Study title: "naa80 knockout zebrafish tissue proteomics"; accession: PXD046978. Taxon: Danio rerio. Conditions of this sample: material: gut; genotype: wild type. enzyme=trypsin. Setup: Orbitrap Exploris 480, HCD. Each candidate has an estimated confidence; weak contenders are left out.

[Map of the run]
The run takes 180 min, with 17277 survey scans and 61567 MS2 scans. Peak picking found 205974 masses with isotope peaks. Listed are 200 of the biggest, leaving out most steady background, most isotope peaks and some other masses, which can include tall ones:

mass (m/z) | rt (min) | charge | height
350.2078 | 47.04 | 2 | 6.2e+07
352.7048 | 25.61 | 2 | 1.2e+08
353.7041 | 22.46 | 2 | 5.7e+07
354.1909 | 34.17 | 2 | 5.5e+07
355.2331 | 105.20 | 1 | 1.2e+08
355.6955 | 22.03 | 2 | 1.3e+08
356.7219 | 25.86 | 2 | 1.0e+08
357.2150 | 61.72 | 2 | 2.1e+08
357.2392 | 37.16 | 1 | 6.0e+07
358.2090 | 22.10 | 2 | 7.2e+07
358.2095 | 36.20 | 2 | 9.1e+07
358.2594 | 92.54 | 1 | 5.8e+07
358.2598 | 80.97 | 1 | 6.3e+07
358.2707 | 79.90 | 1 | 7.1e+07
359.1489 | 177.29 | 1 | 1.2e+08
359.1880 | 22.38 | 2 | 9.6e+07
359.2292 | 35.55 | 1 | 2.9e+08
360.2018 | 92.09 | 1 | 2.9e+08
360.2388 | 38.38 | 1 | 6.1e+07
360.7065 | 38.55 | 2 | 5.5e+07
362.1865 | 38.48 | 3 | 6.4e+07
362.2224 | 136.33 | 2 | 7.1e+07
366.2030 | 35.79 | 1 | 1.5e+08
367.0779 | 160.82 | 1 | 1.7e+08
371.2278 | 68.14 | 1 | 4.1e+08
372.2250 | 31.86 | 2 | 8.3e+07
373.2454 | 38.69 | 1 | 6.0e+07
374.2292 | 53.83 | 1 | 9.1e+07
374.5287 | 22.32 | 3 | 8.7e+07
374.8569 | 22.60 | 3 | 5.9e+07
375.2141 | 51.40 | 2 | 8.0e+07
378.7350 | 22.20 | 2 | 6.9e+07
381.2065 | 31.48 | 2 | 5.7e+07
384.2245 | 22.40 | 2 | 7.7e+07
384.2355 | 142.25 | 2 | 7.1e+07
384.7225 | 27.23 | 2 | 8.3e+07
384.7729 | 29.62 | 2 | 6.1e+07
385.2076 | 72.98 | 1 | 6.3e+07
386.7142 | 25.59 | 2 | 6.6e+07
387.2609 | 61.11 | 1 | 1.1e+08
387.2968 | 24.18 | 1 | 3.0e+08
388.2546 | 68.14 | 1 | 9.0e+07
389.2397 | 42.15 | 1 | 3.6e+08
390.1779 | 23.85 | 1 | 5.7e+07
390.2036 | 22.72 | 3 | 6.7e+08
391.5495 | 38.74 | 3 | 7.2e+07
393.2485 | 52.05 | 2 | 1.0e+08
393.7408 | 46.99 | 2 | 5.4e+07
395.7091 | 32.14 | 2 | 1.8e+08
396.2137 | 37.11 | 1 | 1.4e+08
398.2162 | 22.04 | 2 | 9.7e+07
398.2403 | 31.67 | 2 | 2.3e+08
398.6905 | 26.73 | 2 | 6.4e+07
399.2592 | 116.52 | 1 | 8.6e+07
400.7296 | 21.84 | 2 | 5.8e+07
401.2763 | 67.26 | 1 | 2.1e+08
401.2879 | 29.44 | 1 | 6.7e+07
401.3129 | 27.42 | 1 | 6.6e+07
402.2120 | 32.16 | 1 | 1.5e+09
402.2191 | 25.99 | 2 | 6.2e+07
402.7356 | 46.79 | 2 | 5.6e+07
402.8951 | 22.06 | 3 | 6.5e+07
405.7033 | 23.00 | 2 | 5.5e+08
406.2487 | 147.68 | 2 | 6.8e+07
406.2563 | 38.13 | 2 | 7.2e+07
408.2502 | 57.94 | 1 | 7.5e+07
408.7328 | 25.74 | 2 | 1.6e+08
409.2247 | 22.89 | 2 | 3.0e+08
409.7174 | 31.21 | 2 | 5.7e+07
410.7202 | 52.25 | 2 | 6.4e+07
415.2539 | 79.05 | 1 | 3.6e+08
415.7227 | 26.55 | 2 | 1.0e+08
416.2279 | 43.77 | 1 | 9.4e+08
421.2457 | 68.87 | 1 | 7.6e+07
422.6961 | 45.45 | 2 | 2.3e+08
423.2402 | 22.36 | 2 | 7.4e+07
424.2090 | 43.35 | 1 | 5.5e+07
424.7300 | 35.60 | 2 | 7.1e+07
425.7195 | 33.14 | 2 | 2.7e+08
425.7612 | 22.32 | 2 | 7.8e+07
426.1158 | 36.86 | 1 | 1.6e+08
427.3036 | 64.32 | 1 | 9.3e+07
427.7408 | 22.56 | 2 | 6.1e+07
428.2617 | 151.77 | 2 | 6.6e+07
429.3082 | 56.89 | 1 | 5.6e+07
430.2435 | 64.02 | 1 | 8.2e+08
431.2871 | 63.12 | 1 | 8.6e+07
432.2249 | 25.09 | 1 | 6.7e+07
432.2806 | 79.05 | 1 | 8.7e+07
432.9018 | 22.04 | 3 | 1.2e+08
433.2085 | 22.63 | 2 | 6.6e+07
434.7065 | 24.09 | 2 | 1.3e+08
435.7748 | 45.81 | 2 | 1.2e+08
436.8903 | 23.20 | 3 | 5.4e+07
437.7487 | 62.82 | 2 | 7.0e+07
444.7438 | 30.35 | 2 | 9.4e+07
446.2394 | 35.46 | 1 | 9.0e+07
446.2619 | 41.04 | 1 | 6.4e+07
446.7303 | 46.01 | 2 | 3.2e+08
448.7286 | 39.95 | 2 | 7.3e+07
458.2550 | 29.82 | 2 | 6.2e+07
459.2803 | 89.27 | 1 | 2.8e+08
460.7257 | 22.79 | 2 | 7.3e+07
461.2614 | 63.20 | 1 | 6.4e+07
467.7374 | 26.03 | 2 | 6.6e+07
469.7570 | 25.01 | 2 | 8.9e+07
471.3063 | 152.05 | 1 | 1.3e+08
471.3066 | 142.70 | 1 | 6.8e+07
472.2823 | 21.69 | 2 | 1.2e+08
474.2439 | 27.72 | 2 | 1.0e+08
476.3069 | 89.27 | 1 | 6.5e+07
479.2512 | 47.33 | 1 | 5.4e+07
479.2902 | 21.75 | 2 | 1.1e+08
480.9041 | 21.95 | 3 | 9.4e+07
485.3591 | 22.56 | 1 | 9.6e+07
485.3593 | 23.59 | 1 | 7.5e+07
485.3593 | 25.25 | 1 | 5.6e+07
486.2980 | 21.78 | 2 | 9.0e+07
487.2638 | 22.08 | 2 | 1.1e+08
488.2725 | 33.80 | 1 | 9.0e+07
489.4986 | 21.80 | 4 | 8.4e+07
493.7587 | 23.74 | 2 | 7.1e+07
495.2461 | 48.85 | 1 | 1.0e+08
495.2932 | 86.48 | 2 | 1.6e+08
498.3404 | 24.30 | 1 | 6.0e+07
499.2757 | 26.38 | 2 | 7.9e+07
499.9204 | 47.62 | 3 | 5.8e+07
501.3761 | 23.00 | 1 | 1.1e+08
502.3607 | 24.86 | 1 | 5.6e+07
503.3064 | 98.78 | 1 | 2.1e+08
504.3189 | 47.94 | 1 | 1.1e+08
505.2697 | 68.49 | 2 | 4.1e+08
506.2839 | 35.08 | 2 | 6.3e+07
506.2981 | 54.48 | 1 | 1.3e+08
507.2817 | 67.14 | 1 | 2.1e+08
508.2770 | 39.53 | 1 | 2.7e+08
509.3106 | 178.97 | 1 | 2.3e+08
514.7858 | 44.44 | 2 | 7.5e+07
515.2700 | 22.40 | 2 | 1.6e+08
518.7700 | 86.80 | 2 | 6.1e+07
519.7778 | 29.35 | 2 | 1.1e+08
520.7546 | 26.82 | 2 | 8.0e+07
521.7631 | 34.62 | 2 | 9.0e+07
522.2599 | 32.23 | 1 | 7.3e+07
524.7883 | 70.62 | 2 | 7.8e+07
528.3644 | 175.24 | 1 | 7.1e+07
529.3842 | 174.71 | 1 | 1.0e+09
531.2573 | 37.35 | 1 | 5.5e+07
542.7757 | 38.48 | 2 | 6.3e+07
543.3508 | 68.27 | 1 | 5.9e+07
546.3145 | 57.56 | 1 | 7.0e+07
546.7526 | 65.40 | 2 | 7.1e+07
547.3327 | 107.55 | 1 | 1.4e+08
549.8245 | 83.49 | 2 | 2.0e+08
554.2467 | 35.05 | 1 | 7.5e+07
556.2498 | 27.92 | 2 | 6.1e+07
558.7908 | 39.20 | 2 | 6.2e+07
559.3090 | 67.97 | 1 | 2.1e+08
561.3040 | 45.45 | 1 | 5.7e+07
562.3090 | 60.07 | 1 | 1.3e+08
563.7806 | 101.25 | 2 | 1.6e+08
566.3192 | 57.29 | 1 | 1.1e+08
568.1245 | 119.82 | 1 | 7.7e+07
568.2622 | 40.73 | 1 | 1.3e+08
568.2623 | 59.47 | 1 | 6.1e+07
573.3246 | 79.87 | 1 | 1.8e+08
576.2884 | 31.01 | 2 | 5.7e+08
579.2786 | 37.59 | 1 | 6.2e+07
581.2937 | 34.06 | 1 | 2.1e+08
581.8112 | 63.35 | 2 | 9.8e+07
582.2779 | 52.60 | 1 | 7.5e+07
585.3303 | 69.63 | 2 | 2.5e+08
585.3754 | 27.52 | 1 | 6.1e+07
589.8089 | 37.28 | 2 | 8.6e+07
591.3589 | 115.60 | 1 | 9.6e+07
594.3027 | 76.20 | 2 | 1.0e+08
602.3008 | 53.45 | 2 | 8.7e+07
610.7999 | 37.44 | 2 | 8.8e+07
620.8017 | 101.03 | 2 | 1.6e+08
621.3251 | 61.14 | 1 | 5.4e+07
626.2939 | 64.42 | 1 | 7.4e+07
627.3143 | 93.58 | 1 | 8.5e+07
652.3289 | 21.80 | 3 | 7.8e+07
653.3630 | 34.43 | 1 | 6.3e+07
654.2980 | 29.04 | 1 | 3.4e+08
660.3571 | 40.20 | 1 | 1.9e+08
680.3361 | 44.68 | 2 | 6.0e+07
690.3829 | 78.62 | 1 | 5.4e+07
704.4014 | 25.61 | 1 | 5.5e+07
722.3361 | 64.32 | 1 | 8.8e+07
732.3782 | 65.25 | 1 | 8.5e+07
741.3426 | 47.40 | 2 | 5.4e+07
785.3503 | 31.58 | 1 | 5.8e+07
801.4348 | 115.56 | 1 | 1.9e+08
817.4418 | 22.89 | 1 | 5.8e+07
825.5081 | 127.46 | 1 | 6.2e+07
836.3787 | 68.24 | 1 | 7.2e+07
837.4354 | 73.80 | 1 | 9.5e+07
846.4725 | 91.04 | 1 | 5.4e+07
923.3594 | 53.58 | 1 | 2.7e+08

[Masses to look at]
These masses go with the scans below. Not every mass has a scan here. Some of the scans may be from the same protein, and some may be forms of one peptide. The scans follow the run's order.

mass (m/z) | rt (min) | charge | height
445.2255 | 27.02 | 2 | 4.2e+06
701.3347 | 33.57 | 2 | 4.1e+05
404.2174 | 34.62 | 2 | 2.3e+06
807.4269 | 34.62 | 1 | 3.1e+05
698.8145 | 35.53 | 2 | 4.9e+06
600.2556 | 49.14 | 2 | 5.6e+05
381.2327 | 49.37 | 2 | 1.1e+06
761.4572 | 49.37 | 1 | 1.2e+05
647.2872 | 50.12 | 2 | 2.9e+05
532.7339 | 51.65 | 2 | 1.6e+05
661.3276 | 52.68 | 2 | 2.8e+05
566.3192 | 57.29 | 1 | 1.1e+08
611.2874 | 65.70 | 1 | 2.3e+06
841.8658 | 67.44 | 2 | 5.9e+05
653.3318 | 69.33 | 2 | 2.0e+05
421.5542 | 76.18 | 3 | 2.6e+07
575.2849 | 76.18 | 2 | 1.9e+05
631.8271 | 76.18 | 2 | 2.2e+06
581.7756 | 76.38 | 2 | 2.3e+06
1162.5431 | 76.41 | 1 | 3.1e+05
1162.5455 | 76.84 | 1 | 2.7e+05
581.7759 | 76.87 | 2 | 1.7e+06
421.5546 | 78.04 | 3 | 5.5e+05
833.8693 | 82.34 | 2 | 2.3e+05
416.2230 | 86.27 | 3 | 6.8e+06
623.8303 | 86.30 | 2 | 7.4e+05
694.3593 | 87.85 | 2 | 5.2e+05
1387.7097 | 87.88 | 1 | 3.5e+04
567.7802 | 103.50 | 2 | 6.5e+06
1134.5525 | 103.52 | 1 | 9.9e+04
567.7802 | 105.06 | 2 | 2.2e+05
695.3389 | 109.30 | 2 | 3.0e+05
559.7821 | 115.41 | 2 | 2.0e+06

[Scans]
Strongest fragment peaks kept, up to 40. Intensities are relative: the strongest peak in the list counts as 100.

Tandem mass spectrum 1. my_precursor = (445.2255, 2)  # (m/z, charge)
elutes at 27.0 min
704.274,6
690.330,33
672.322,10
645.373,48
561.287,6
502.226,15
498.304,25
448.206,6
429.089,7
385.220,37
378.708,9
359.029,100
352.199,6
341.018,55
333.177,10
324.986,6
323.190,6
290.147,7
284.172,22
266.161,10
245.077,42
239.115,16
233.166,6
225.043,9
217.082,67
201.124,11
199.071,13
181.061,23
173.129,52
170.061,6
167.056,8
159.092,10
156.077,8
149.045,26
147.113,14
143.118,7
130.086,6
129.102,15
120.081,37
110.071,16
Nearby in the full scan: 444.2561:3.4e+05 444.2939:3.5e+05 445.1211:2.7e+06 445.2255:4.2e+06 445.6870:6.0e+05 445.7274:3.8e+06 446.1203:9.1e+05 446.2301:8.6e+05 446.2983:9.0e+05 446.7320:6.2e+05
Call: DEFITHK (confidence 99%)
Assigned peaks:
- immonium H, 110.07
- immonium F, 120.08
- y1-H2O, 129.10
- y1-NH3, 130.09
- y1, 147.11
- a2, 217.08
- TH internal, 239.12
- b2, 245.08
- y2-H2O, 266.16
- y2, 284.17
- y5²⁺, 323.19
- ITH internal, 352.20
- y6-H2O²⁺, 378.71
- y3, 385.22
- y4, 498.30
- y5, 645.37

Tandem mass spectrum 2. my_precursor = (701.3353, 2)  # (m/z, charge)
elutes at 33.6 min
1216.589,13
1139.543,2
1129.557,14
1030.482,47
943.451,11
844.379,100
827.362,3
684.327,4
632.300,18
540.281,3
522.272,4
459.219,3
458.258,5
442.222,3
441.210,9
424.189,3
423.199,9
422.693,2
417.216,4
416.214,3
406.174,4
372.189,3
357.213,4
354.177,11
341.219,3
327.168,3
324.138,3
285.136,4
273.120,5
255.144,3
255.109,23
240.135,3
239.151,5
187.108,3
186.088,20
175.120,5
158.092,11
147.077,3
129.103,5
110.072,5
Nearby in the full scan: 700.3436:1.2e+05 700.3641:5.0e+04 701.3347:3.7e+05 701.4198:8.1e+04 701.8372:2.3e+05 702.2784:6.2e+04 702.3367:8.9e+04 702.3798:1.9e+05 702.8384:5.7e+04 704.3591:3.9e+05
Call: NASVSVPDSSGPER (confidence 99%)
Assigned peaks:
- a2, 158.09
- y1, 175.12
- b2, 186.09
- SV internal, 187.11
- b3-H2O, 255.11
- b3, 273.12
- b4-H2O, 354.18
- b4, 372.19
- y8²⁺, 422.69
- b5-H2O, 441.21
- b5, 459.22
- b6-H2O, 540.28
- y6, 632.30
- y8-NH3, 827.36
- y8, 844.38
- y9, 943.45
- y10, 1030.48
- y11, 1129.56
- y12, 1216.59

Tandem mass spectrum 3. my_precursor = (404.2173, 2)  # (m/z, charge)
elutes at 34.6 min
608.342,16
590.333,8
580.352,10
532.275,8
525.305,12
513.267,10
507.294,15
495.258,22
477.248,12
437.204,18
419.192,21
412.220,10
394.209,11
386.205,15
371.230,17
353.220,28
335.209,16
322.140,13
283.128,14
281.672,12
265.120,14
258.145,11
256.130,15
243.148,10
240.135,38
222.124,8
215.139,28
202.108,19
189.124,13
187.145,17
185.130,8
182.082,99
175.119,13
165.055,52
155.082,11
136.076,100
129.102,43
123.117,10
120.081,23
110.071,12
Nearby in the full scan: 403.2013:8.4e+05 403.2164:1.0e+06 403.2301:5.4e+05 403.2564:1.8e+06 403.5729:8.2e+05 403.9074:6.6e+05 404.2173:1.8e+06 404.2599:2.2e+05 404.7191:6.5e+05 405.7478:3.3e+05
Call: EKIPGTY (confidence 95%)
Assigned peaks:
- immonium Y, 136.08
- PG internal, 155.08
- y1, 182.08
- b2-H2O, 240.14
- PGT internal, 256.13
- b2, 258.15
- y2-H2O, 265.12
- y2, 283.13
- y3-H2O, 322.14
- b3-H2O, 353.22
- b3, 371.23
- y4-H2O, 419.19
- y4, 437.20
- b5-H2O, 507.29
- b5, 525.31
- y5-H2O, 532.28
- b6-H2O, 608.34

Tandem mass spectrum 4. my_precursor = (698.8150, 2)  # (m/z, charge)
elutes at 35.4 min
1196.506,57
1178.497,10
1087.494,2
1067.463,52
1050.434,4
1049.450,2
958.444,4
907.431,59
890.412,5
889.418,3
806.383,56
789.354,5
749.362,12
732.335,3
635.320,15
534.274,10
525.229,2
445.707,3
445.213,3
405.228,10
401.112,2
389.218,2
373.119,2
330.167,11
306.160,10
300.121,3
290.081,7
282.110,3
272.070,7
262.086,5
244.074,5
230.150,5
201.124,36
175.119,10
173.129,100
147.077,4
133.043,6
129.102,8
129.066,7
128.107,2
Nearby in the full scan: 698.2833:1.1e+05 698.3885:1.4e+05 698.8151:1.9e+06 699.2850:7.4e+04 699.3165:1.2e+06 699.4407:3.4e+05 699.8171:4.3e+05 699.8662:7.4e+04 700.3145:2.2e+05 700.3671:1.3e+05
Call: SIEC(cam)TGNTEVMR (confidence 99%)
Assigned peaks:
- immonium C(cam), 133.04
- a2, 173.13
- y1, 175.12
- b2, 201.12
- C(cam)T-H2O internal, 244.07
- C(cam)T internal, 262.09
- EC(cam)-H2O internal, 272.07
- EC(cam) internal, 290.08
- y2, 306.16
- b3, 330.17
- y3, 405.23
- y8-H2O²⁺, 445.21
- y8-NH3²⁺, 445.71
- y9-H2O²⁺, 525.23
- y4, 534.27
- y5, 635.32
- y6-NH3, 732.34
- y6, 749.36
- y7-NH3, 789.35
- y7, 806.38
- y8-H2O, 889.42
- y8-NH3, 890.41
- y8, 907.43
- y9-H2O, 1049.45
- y9-NH3, 1050.43
- y9, 1067.46
- y10-H2O, 1178.50
- y10, 1196.51

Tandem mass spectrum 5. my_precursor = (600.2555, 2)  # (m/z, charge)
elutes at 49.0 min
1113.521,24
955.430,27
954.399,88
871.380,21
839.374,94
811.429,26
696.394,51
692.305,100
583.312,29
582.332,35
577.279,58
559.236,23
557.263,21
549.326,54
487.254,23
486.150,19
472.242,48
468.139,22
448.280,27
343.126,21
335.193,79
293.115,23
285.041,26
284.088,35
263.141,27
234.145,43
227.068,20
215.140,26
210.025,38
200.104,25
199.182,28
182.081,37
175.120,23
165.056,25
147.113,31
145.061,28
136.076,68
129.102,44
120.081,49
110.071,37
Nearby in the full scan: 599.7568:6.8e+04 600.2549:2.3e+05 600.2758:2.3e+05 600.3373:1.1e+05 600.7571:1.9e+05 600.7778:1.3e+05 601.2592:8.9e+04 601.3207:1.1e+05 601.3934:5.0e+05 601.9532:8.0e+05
Call: SGTDFDC(cam)ELR (confidence 99%)
Assigned peaks:
- immonium F, 120.08
- b2, 145.06
- y1, 175.12
- b4-H2O, 343.13
- y4, 577.28
- y5, 692.31
- y6, 839.37
- y7, 954.40

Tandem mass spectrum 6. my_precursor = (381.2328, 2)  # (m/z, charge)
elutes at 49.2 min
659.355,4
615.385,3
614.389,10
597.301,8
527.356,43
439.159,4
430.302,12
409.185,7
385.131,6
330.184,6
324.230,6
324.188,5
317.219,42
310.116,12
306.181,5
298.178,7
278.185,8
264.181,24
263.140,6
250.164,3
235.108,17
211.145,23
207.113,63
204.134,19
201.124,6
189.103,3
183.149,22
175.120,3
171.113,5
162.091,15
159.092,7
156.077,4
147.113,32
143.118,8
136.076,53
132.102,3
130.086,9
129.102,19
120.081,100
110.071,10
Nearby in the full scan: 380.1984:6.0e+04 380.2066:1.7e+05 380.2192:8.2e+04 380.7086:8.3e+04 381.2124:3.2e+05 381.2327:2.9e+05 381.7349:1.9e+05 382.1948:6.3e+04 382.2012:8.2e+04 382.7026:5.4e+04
Call: FSPIIGK (confidence 95%)
Assigned peaks:
- immonium F, 120.08
- y1-H2O, 129.10
- y1-NH3, 130.09
- IG-CO internal, 143.12
- y1, 147.11
- IG internal, 171.11
- PI-CO internal, 183.15
- y2, 204.13
- a2, 207.11
- PI internal, 211.15
- b2, 235.11
- y5²⁺, 264.18
- SPI internal, 298.18
- y3, 317.22
- PII internal, 324.23
- y4, 430.30
- y5, 527.36
- y6, 614.39

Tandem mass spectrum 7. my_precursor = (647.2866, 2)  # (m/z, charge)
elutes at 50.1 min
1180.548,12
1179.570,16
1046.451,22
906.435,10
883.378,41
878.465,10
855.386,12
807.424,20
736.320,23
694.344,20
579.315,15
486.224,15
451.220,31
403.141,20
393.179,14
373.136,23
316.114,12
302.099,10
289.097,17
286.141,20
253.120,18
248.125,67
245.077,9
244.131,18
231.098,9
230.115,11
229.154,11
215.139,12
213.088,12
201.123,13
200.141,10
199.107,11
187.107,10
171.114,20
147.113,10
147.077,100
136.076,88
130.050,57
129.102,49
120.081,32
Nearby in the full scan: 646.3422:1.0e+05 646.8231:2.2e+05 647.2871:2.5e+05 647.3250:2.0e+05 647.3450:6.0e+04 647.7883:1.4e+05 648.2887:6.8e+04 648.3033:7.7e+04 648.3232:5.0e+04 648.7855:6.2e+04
Call: KAYEEDFYTQ (confidence 99%)
Assigned peaks:
- immonium F, 120.08
- y1-NH3, 130.05
- immonium Y, 136.08
- y1, 147.08
- b2, 200.14
- y2-H2O, 230.12
- y2-NH3, 231.10
- ED internal, 245.08
- y2, 248.13
- y3-H2O, 393.18
- b6, 736.32
- a7, 855.39
- b7, 883.38
- b8, 1046.45

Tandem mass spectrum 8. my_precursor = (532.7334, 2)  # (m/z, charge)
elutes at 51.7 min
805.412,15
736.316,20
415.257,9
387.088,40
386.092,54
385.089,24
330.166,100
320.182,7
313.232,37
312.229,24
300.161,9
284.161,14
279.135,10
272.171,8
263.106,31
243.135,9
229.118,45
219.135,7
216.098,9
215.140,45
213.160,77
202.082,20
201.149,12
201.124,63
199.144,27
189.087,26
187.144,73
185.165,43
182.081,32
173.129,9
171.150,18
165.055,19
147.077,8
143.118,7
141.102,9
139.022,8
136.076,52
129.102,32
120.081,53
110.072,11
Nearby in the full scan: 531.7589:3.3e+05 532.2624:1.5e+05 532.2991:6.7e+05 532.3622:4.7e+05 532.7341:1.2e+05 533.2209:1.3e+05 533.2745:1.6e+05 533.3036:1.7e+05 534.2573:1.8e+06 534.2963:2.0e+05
Call: KAYEEDFY (confidence 60%) or something else (confidence 40%)
Assigned peaks:
- immonium F, 120.08
- immonium Y, 136.08
- y1, 182.08
- b6, 736.32

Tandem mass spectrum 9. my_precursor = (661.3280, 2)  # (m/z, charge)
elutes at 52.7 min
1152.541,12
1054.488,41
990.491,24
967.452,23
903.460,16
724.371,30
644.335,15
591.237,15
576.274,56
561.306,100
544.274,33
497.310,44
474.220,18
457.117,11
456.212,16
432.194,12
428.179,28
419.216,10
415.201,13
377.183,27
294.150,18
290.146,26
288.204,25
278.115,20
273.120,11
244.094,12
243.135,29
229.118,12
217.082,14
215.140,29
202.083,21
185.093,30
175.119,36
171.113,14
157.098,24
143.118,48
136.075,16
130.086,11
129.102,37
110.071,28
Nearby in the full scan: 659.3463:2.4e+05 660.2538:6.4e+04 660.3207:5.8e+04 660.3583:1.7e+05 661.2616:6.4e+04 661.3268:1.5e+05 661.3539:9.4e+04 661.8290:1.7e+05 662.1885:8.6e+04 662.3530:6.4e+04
Call: GLPSNEYPGLM(ox)K (confidence 98%)
Assigned peaks:
- y1-H2O, 129.10
- y1-NH3, 130.09
- immonium Y, 136.08
- a2, 143.12
- b2, 171.11
- y2, 294.15
- PGLM(ox) internal, 415.20
- PSNE internal, 428.18
- y5-CH4SO, 497.31
- y10-CH4SO²⁺, 544.27
- y5, 561.31
- y10²⁺, 576.27
- y6, 724.37
- y8-CH4SO, 903.46
- y8, 967.45
- y9-CH4SO, 990.49
- y9, 1054.49

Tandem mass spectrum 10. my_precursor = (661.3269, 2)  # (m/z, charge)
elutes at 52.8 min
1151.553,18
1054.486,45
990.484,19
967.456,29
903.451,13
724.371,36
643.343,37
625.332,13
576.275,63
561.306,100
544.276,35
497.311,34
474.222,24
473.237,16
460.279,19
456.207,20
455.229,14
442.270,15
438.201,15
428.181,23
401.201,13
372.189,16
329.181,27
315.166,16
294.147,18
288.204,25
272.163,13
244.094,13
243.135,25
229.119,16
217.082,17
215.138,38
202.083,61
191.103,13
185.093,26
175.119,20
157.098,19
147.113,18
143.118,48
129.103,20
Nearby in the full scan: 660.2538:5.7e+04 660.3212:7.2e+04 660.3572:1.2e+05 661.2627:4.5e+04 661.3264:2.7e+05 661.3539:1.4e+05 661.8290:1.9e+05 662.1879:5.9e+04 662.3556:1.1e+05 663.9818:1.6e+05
The same precursor as scan 9 and at about the same time. The peaks in common include that scan's y2, y5, y6, y8, y9 and y10²⁺.
Call: GLPSNEYPGLM(ox)K (confidence 98%)
Assigned peaks:
- y1-H2O, 129.10
- a2, 143.12
- y1, 147.11
- y2, 294.15
- y5-CH4SO, 497.31
- y5-NH3, 544.28
- y5, 561.31
- y10²⁺, 576.28
- y6, 724.37
- y8-CH4SO, 903.45
- y8, 967.46
- y9-CH4SO, 990.48
- y9, 1054.49

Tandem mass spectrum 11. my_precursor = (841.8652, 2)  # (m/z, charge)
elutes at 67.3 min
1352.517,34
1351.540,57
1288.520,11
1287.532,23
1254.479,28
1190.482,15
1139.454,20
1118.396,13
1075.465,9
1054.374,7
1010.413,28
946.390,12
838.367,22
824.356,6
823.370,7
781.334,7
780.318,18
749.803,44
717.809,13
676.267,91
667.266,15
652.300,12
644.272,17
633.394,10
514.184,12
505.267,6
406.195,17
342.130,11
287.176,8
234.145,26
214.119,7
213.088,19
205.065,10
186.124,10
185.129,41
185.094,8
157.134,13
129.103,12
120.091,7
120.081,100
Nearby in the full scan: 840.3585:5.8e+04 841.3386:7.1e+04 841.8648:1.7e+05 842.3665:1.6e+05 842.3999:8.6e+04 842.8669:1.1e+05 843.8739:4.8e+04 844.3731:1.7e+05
Call: LAFPDEGDGEM(ox)VGDSK (confidence 99%)
Assigned peaks:
- immonium F, 120.08
- y1-H2O, 129.10
- a2, 157.13
- PD-CO internal, 185.09
- b2, 185.13
- PD internal, 213.09
- y2, 234.15
- PDE internal, 342.13
- y4, 406.20
- y5, 505.27
- y13-CH4SO²⁺, 644.27
- y6, 652.30
- y13-H2O²⁺, 667.27
- y13²⁺, 676.27
- y14-CH4SO²⁺, 717.81
- y14²⁺, 749.80
- y7, 781.33
- y8, 838.37
- y10, 1010.41
- y11, 1139.45
- y12-CH4SO, 1190.48
- y12, 1254.48
- y13-CH4SO, 1287.53
- y13, 1351.54

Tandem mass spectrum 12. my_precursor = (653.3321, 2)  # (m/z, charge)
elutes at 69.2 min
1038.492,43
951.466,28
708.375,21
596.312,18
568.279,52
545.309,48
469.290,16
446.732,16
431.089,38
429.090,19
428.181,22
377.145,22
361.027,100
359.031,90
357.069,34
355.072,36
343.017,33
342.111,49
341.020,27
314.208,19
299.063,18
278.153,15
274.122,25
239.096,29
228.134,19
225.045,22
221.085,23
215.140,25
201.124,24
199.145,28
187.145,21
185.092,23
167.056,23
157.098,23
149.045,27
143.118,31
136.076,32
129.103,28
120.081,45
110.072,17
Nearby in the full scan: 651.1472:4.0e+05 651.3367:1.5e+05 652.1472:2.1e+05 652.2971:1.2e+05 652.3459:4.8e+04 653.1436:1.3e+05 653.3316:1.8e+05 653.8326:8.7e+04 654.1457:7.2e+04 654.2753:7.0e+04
Compared with scan 10, this peptide measures about 15.99 Da lighter. Shifted by that mass: that scan's y2 to 278.15, y5 to 545.31, y6 to 708.38, y8 to 951.47, y9 to 1038.49.
Call: GLPSNEYPGLMK (confidence 99%)
Assigned peaks:
- y1-H2O, 129.10
- immonium Y, 136.08
- a2, 143.12
- y2, 278.15
- PSNE internal, 428.18
- y5, 545.31
- y10²⁺, 568.28
- y6, 708.38
- y8, 951.47
- y9, 1038.49

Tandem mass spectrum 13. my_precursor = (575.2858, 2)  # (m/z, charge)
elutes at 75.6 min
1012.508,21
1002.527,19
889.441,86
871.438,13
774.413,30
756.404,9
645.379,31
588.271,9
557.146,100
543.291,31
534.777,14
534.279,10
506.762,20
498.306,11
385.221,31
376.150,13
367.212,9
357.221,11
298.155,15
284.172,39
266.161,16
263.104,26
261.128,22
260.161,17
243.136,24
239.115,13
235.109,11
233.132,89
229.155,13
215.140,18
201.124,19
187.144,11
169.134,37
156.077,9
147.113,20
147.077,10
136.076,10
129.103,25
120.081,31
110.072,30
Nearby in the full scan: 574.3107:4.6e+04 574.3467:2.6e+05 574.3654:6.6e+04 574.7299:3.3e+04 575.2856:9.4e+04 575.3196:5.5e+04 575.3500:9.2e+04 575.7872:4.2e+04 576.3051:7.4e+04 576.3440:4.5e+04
Against scan 1, the neutral mass is about 260.12 Da heavier. The peaks in common include scan 1's y1, y2, y3, y4 and y5.
Call: M(ox)LDEFITHK (confidence 99%)
Assigned peaks:
- immonium H, 110.07
- immonium F, 120.08
- y1-H2O, 129.10
- y1, 147.11
- IT-CO internal, 187.14
- IT internal, 215.14
- a2, 233.13
- TH internal, 239.12
- b2, 261.13
- y2-H2O, 266.16
- y2, 284.17
- y3-H2O, 367.21
- b3, 376.15
- y3, 385.22
- y4, 498.31
- b5-CH4SO, 588.27
- y5, 645.38
- y6-H2O, 756.40
- y6, 774.41
- y7-H2O, 871.44
- y7, 889.44
- y8, 1002.53

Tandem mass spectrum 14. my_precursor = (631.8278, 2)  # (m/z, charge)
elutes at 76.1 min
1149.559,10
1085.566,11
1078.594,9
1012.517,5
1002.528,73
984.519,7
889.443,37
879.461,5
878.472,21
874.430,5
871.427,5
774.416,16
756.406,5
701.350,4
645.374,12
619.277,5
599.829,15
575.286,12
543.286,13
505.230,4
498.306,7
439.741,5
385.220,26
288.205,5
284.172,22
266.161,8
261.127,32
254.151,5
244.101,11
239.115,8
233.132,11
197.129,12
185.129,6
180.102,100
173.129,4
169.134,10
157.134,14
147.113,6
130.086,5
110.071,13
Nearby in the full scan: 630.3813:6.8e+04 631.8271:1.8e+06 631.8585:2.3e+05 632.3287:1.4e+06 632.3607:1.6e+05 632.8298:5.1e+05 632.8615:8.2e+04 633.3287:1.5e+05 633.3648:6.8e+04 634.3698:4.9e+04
Compared with scan 13, the neutral mass is about 113.08 Da heavier. The two peak together, so the shorter may have broken off the longer in the ion source. Recurring here: that scan's y1, y2, y3, y4, y5, y6, y7 and y8.
Call: IM(ox)LDEFITHK (confidence 99%)
Assigned peaks:
- immonium H, 110.07
- y1-NH3, 130.09
- y1, 147.11
- b2-CH4SO, 197.13
- a2, 233.13
- TH internal, 239.12
- b2, 261.13
- y2-H2O, 266.16
- y2, 284.17
- y3, 385.22
- y4, 498.31
- LDEF internal, 505.23
- y9-CH4SO²⁺, 543.29
- y9²⁺, 575.29
- precursor-CH4SO²⁺, 599.83
- y5, 645.37
- b6-CH4SO, 701.35
- y6-H2O, 756.41
- y6, 774.42
- y7-H2O, 871.43
- y7, 889.44
- y8-H2O, 984.52
- y8, 1002.53
- y9-CH4SO, 1085.57
- y9, 1149.56

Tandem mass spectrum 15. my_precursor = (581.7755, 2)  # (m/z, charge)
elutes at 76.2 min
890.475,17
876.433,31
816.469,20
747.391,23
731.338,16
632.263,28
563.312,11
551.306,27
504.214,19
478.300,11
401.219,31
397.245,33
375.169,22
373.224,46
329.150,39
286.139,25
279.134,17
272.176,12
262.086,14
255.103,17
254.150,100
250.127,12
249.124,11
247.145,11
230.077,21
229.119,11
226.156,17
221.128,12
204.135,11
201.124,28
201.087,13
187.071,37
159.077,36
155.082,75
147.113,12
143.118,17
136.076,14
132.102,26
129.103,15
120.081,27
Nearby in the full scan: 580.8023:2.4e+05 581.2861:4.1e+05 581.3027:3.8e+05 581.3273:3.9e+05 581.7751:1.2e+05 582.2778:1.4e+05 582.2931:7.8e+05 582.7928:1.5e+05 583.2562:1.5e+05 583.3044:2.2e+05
Call: M(ox)NLEQVNDAI (confidence 90%)
Assigned peaks:
- y1, 132.10
- b2, 262.09
- b3, 375.17
- b4, 504.21
- b5, 632.26
- b6, 731.34

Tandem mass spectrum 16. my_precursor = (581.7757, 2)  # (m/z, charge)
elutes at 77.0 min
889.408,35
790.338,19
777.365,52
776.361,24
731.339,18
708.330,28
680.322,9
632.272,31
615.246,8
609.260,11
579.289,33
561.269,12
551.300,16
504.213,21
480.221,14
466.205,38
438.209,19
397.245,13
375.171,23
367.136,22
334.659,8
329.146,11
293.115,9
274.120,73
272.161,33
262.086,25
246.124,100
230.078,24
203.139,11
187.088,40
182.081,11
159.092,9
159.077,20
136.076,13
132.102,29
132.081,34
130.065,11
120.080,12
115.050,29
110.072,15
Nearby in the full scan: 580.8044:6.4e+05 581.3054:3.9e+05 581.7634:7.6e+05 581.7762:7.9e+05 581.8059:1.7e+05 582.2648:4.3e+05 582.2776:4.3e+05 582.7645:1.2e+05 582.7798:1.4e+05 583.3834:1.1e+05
Same precursor as scan 15. Recurring here: scan 15's b2, b3, b4, b5, b6 and y1.
Call: M(ox)NLEQVNDAI (confidence 99%)
Assigned peaks:
- y1, 132.10
- y2, 203.14
- b2, 262.09
- b3, 375.17
- b4, 504.21
- b5-NH3, 615.25
- b5, 632.27
- b6, 731.34

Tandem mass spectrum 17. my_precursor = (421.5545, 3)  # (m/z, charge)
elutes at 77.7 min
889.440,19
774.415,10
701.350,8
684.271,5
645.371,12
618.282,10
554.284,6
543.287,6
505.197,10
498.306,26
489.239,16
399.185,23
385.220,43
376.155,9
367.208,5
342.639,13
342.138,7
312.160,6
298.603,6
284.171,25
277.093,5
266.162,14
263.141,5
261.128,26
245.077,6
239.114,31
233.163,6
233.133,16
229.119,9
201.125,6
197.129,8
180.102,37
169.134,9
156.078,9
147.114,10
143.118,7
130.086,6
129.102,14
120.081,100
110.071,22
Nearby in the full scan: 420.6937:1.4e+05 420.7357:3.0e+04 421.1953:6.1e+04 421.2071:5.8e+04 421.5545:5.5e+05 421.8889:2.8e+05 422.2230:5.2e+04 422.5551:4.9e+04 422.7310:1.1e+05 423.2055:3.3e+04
The same neutral mass as scan 14, at another charge, but 2 min later. Shared peaks include that scan's b2, y1, y2, y3, y4, y5, y6 and y7.
Call: IM(ox)LDEFITHK (confidence 99%)
Assigned peaks:
- immonium H, 110.07
- immonium F, 120.08
- y1-H2O, 129.10
- y1-NH3, 130.09
- y1, 147.11
- b2-CH4SO, 197.13
- LD-CO internal, 201.13
- LD internal, 229.12
- a2, 233.13
- TH internal, 239.11
- DE internal, 245.08
- b2, 261.13
- y2-H2O, 266.16
- y2, 284.17
- y3-H2O, 367.21
- M(ox)LD internal, 376.16
- y3, 385.22
- b4, 489.24
- y4, 498.31
- M(ox)LDE internal, 505.20
- b5-CH4SO, 554.28
- b5, 618.28
- y5, 645.37
- b6-CH4SO, 701.35
- y6, 774.42
- y7, 889.44

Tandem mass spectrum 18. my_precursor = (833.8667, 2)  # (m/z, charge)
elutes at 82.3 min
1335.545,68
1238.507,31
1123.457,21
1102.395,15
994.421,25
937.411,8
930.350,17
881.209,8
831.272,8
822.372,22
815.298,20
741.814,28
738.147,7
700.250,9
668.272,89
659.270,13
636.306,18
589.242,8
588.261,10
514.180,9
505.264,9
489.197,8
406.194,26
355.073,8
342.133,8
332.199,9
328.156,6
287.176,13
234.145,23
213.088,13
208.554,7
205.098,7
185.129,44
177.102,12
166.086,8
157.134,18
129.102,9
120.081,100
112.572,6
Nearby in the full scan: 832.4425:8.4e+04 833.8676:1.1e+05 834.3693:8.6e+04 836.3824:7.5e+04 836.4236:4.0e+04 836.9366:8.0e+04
Relative to scan 11, this peptide measures about 16.00 Da lighter. The peaks in common include that scan's b2, y2, y4 and y5. Shifted by that mass: scan 11's y6 to 636.31, y8 to 822.37, y10 to 994.42, y11 to 1123.46, y12 to 1238.51.
Call: LAFPDEGDGEMVGDSK (confidence 99%)
Assigned peaks:
- immonium F, 120.08
- y1-H2O, 129.10
- a2, 157.13
- b2, 185.13
- PD internal, 213.09
- y2, 234.15
- b3, 332.20
- PDE internal, 342.13
- y4, 406.19
- y10-NH3²⁺, 489.20
- y5, 505.26
- PDEGD internal, 514.18
- y6, 636.31
- y13-H2O²⁺, 659.27
- y13²⁺, 668.27
- y14²⁺, 741.81
- y8, 822.37
- y9, 937.41
- y10, 994.42
- y11, 1123.46
- y12, 1238.51
- y13, 1335.55

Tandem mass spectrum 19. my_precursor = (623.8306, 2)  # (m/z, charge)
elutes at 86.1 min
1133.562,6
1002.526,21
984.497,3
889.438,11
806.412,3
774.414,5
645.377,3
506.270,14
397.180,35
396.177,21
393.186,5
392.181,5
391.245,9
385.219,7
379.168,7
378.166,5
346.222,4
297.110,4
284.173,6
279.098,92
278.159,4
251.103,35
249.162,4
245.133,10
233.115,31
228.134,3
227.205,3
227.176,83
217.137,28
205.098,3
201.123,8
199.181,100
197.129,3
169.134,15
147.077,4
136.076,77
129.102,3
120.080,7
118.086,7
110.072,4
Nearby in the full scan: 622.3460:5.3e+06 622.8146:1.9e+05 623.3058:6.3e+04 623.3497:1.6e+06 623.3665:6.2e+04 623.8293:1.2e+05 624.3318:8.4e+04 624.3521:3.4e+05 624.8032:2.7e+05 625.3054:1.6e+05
Compared with scan 14, the neutral mass is about 15.99 Da lighter. Shared peaks include scan 14's y2, y3, y5, y6, y7 and y8. Moved by the same mass: that scan's b2 to 245.13, y9 to 1133.56.
Call: IMLDEFITHK (confidence 99%)
Assigned peaks:
- immonium H, 110.07
- immonium F, 120.08
- y1-H2O, 129.10
- a2, 217.14
- b2, 245.13
- y2, 284.17
- y3, 385.22
- y5, 645.38
- y6, 774.41
- y7, 889.44
- y8-H2O, 984.50
- y8, 1002.53
- y9, 1133.56

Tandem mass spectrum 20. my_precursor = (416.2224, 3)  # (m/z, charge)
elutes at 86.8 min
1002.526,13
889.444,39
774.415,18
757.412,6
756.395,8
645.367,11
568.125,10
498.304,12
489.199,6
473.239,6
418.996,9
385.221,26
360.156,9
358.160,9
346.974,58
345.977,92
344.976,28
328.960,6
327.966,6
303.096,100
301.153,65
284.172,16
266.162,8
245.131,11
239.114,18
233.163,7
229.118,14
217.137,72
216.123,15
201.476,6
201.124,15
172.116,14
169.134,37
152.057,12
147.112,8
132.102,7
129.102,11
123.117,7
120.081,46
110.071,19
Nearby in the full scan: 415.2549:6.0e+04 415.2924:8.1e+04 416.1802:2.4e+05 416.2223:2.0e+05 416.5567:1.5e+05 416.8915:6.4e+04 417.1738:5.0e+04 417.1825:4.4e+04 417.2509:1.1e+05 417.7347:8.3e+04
The same neutral mass as scan 19, at another charge. Shared peaks include that scan's b2, y2, y3, y5, y6, y7 and y8.
Call: IMLDEFITHK (confidence 99%)
Assigned peaks:
- immonium H, 110.07
- immonium F, 120.08
- y1-H2O, 129.10
- y1, 147.11
- a2, 217.14
- b2, 245.13
- y2-H2O, 266.16
- y2, 284.17
- LDE internal, 358.16
- MLD internal, 360.16
- y3, 385.22
- b4, 473.24
- MLDE internal, 489.20
- y4, 498.30
- y5, 645.37
- y6-H2O, 756.40
- y6, 774.42
- y7, 889.44
- y8, 1002.53

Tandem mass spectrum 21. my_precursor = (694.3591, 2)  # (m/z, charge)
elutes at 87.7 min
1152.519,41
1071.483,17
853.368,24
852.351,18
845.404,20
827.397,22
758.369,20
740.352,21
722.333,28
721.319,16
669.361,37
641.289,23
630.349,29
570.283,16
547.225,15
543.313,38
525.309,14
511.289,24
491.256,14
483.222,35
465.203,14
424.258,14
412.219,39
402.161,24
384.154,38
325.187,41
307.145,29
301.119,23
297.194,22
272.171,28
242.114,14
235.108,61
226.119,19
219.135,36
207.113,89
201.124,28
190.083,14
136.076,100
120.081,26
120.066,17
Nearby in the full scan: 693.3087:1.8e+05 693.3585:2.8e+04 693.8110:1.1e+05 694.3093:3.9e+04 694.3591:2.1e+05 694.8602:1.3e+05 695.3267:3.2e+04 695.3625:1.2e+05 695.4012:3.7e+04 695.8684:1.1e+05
Call: DGQTVTGVSPGAVVT (confidence 90%)
Assigned peaks:
- y1, 120.07
- y2-H2O, 201.12
- y2, 219.14
- PGA internal, 226.12
- SPG internal, 242.11
- b3, 301.12
- PGAV internal, 325.19
- b4-H2O, 384.15
- b4, 402.16
- PGAVV internal, 424.26
- b5-H2O, 483.22
- y6-H2O, 525.31
- y6, 543.31
- y7, 630.35
- b7-H2O, 641.29
- b8-H2O, 740.35
- b8, 758.37
- b9-H2O, 827.40
- b9, 845.40

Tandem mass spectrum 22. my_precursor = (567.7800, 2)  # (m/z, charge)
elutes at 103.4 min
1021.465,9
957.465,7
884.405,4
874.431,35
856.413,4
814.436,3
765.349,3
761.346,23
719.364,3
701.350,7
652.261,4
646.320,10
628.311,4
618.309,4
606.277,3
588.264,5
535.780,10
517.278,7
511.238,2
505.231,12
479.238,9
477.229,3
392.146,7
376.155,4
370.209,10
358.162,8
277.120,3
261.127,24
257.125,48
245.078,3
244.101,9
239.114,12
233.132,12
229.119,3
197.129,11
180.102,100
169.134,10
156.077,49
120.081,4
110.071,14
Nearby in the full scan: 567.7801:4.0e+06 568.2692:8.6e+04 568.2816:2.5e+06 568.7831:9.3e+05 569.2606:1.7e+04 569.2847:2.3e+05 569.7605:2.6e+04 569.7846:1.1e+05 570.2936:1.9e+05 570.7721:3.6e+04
Compared with scan 14, this peptide measures about 128.10 Da lighter. Shared peaks include that scan's b2. Shifted by that mass: scan 14's y2 to 156.08 (y1 here), y3 to 257.13 (y2 here), y4 to 370.21 (y3 here), y5 to 517.28 (y4 here), y6 to 646.32 (y5 here).
Call: IM(ox)LDEFITH (confidence 99%)
Assigned peaks:
- immonium H, 110.07
- immonium F, 120.08
- y1, 156.08
- b2-CH4SO, 197.13
- LD internal, 229.12
- a2, 233.13
- y2-H2O, 239.11
- DE internal, 245.08
- y2, 257.13
- b2, 261.13
- EF internal, 277.12
- LDE internal, 358.16
- y3, 370.21
- M(ox)LD internal, 376.16
- DEF internal, 392.15
- y8-CH4SO²⁺, 479.24
- LDEF internal, 505.23
- y8²⁺, 511.24
- y4, 517.28
- precursor-CH4SO²⁺, 535.78
- y5-H2O, 628.31
- y5, 646.32
- b6-CH4SO, 701.35
- y6, 761.35
- b6, 765.35
- b7-CH4SO, 814.44
- y7-H2O, 856.41
- y7, 874.43
- y8-CH4SO, 957.47
- y8, 1021.47

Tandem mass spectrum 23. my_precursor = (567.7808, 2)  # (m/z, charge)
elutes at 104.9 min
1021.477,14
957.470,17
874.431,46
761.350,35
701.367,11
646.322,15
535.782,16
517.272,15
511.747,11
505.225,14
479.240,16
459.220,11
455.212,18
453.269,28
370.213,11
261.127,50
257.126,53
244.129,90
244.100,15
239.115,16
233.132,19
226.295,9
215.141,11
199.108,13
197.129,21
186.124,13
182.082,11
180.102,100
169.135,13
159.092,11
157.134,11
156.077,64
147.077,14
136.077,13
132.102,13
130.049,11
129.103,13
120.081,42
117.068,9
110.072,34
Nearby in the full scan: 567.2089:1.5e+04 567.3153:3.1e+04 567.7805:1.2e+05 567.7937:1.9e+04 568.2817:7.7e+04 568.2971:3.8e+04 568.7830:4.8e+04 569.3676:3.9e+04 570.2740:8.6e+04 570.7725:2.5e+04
Same precursor as scan 22, but 2 min later. The peaks in common include that scan's y1, y2, y3, y4, y5, y6, y7 and y8.
Call: IM(ox)LDEFITH (confidence 99%)
Assigned peaks:
- immonium H, 110.07
- immonium F, 120.08
- y1, 156.08
- b2-CH4SO, 197.13
- IT internal, 215.14
- a2, 233.13
- y2-H2O, 239.12
- y2, 257.13
- b2, 261.13
- y3, 370.21
- y4, 517.27
- precursor-CH4SO²⁺, 535.78
- y5, 646.32
- y6, 761.35
- y7, 874.43
- y8-CH4SO, 957.47
- y8, 1021.48

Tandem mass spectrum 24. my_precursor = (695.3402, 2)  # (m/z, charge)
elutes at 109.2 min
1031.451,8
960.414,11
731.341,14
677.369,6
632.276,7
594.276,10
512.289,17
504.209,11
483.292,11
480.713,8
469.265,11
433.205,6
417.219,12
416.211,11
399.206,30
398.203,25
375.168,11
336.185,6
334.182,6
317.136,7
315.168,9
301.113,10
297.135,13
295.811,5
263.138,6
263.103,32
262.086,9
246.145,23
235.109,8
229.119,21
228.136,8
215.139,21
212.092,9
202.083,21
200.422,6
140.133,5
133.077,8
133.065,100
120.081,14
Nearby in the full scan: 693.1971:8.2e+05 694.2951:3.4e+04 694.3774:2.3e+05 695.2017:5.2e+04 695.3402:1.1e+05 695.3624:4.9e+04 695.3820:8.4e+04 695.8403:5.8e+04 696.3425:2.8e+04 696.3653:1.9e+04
Against scan 16, the neutral mass is about 227.13 Da heavier. The peaks in common include scan 16's b2, b3, b4, b5 and b6.
Call: M(ox)NLEQVNDAINL (confidence 99%)
Assigned peaks:
- y2-H2O, 228.14
- y2-NH3, 229.12
- y2, 246.15
- b2, 262.09
- NDA internal, 301.11
- b3, 375.17
- b4, 504.21
- b5, 632.28
- b6, 731.34
- b8, 960.41
- b9, 1031.45

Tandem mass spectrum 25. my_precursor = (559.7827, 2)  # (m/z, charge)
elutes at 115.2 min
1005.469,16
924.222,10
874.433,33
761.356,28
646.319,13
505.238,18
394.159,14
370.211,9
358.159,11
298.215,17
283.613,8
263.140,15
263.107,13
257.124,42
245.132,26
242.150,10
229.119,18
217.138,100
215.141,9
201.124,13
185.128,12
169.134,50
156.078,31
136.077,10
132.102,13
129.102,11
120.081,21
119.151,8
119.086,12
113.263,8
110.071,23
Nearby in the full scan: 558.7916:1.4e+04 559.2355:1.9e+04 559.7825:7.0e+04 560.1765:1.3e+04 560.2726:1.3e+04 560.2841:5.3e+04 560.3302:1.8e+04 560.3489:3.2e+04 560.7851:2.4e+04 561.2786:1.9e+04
Relative to scan 22, the neutral mass is about 15.99 Da lighter. Shared peaks include scan 22's y1, y2, y3, y5, y6 and y7. Moved by the same mass: that scan's b2 to 245.13, y8 to 1005.47.
Call: IMLDEFITH (confidence 99%)
Assigned peaks:
- immonium H, 110.07
- immonium F, 120.08
- y1, 156.08
- LD-CO internal, 201.12
- IT internal, 215.14
- a2, 217.14
- LD internal, 229.12
- b2, 245.13
- y2, 257.12
- LDE internal, 358.16
- y3, 370.21
- y5, 646.32
- y6, 761.36
- y7, 874.43
- y8, 1005.47

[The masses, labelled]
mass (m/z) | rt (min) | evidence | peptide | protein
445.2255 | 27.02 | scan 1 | DEFITHK | adh8a
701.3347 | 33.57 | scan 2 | NASVSVPDSSGPER | hnrpkl
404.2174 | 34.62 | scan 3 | EKIPGTY | pipox
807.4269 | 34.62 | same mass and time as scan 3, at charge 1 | EKIPGTY | pipox
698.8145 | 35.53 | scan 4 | SIEC(cam)TGNTEVMR | adh8a
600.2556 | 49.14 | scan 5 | SGTDFDC(cam)ELR | hnrpkl
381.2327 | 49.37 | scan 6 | FSPIIGK | pipox
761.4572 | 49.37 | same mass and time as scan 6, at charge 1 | FSPIIGK | pipox
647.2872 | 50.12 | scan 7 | KAYEEDFYTQ | pipox
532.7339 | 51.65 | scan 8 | KAYEEDFY (uncertain) | pipox, if the peptide is right
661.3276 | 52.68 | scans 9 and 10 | GLPSNEYPGLM(ox)K | pipox
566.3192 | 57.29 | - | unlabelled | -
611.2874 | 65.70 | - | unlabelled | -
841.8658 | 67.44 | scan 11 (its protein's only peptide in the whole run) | LAFPDEGDGEM(ox)VGDSK | cds1 (rests on one peptide)
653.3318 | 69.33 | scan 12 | GLPSNEYPGLMK | pipox
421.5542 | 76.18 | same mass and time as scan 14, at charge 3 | IM(ox)LDEFITHK | adh8a
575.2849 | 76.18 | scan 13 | M(ox)LDEFITHK | adh8a
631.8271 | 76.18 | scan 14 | IM(ox)LDEFITHK | adh8a
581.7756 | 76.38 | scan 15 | M(ox)NLEQVNDAI | adh8a
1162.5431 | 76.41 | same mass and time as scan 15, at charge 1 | M(ox)NLEQVNDAI | adh8a
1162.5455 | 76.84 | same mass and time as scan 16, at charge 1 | M(ox)NLEQVNDAI | adh8a
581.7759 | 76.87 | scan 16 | M(ox)NLEQVNDAI | adh8a
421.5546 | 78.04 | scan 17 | IM(ox)LDEFITHK | adh8a
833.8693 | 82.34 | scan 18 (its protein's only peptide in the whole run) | LAFPDEGDGEMVGDSK | cds1 (rests on one peptide)
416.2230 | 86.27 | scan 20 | IMLDEFITHK | adh8a
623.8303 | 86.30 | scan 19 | IMLDEFITHK | adh8a
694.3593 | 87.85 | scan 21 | DGQTVTGVSPGAVVT | pipox
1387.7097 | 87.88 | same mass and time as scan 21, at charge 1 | DGQTVTGVSPGAVVT | pipox
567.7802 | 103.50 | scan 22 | IM(ox)LDEFITH | adh8a
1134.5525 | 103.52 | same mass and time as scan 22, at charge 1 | IM(ox)LDEFITH | adh8a
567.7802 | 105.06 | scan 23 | IM(ox)LDEFITH | adh8a
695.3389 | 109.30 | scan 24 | M(ox)NLEQVNDAINL | adh8a
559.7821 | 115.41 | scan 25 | IMLDEFITH | adh8a

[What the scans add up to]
- Scans 1, 4, 13, 14, 15, 16, 17, 19, 20, 22, 23, 24 and 25: 7 peptides of Alcohol dehydrogenase 8a (adh8a, Q6P0S5). These scans cover residues 267-278 and 341-362 of its 377 residues.
- Scans 2 and 5: 2 peptides of Heterogeneous nuclear ribonucleoprotein K, like isoform X1 (hnrpkl, A0AC58JIA3). These scans cover residues 74-87 and 126-135 of its 441 residues.
- Scans 3, 6, 7, 9, 10, 12 and 21: 5 peptides of Peroxisomal sarcosine oxidase (pipox, Q1JQ42). These scans cover residues 73-82, 187-201, 247-253, 276-287 and 368-374 of its 405 residues. Scan 8 may belong here too.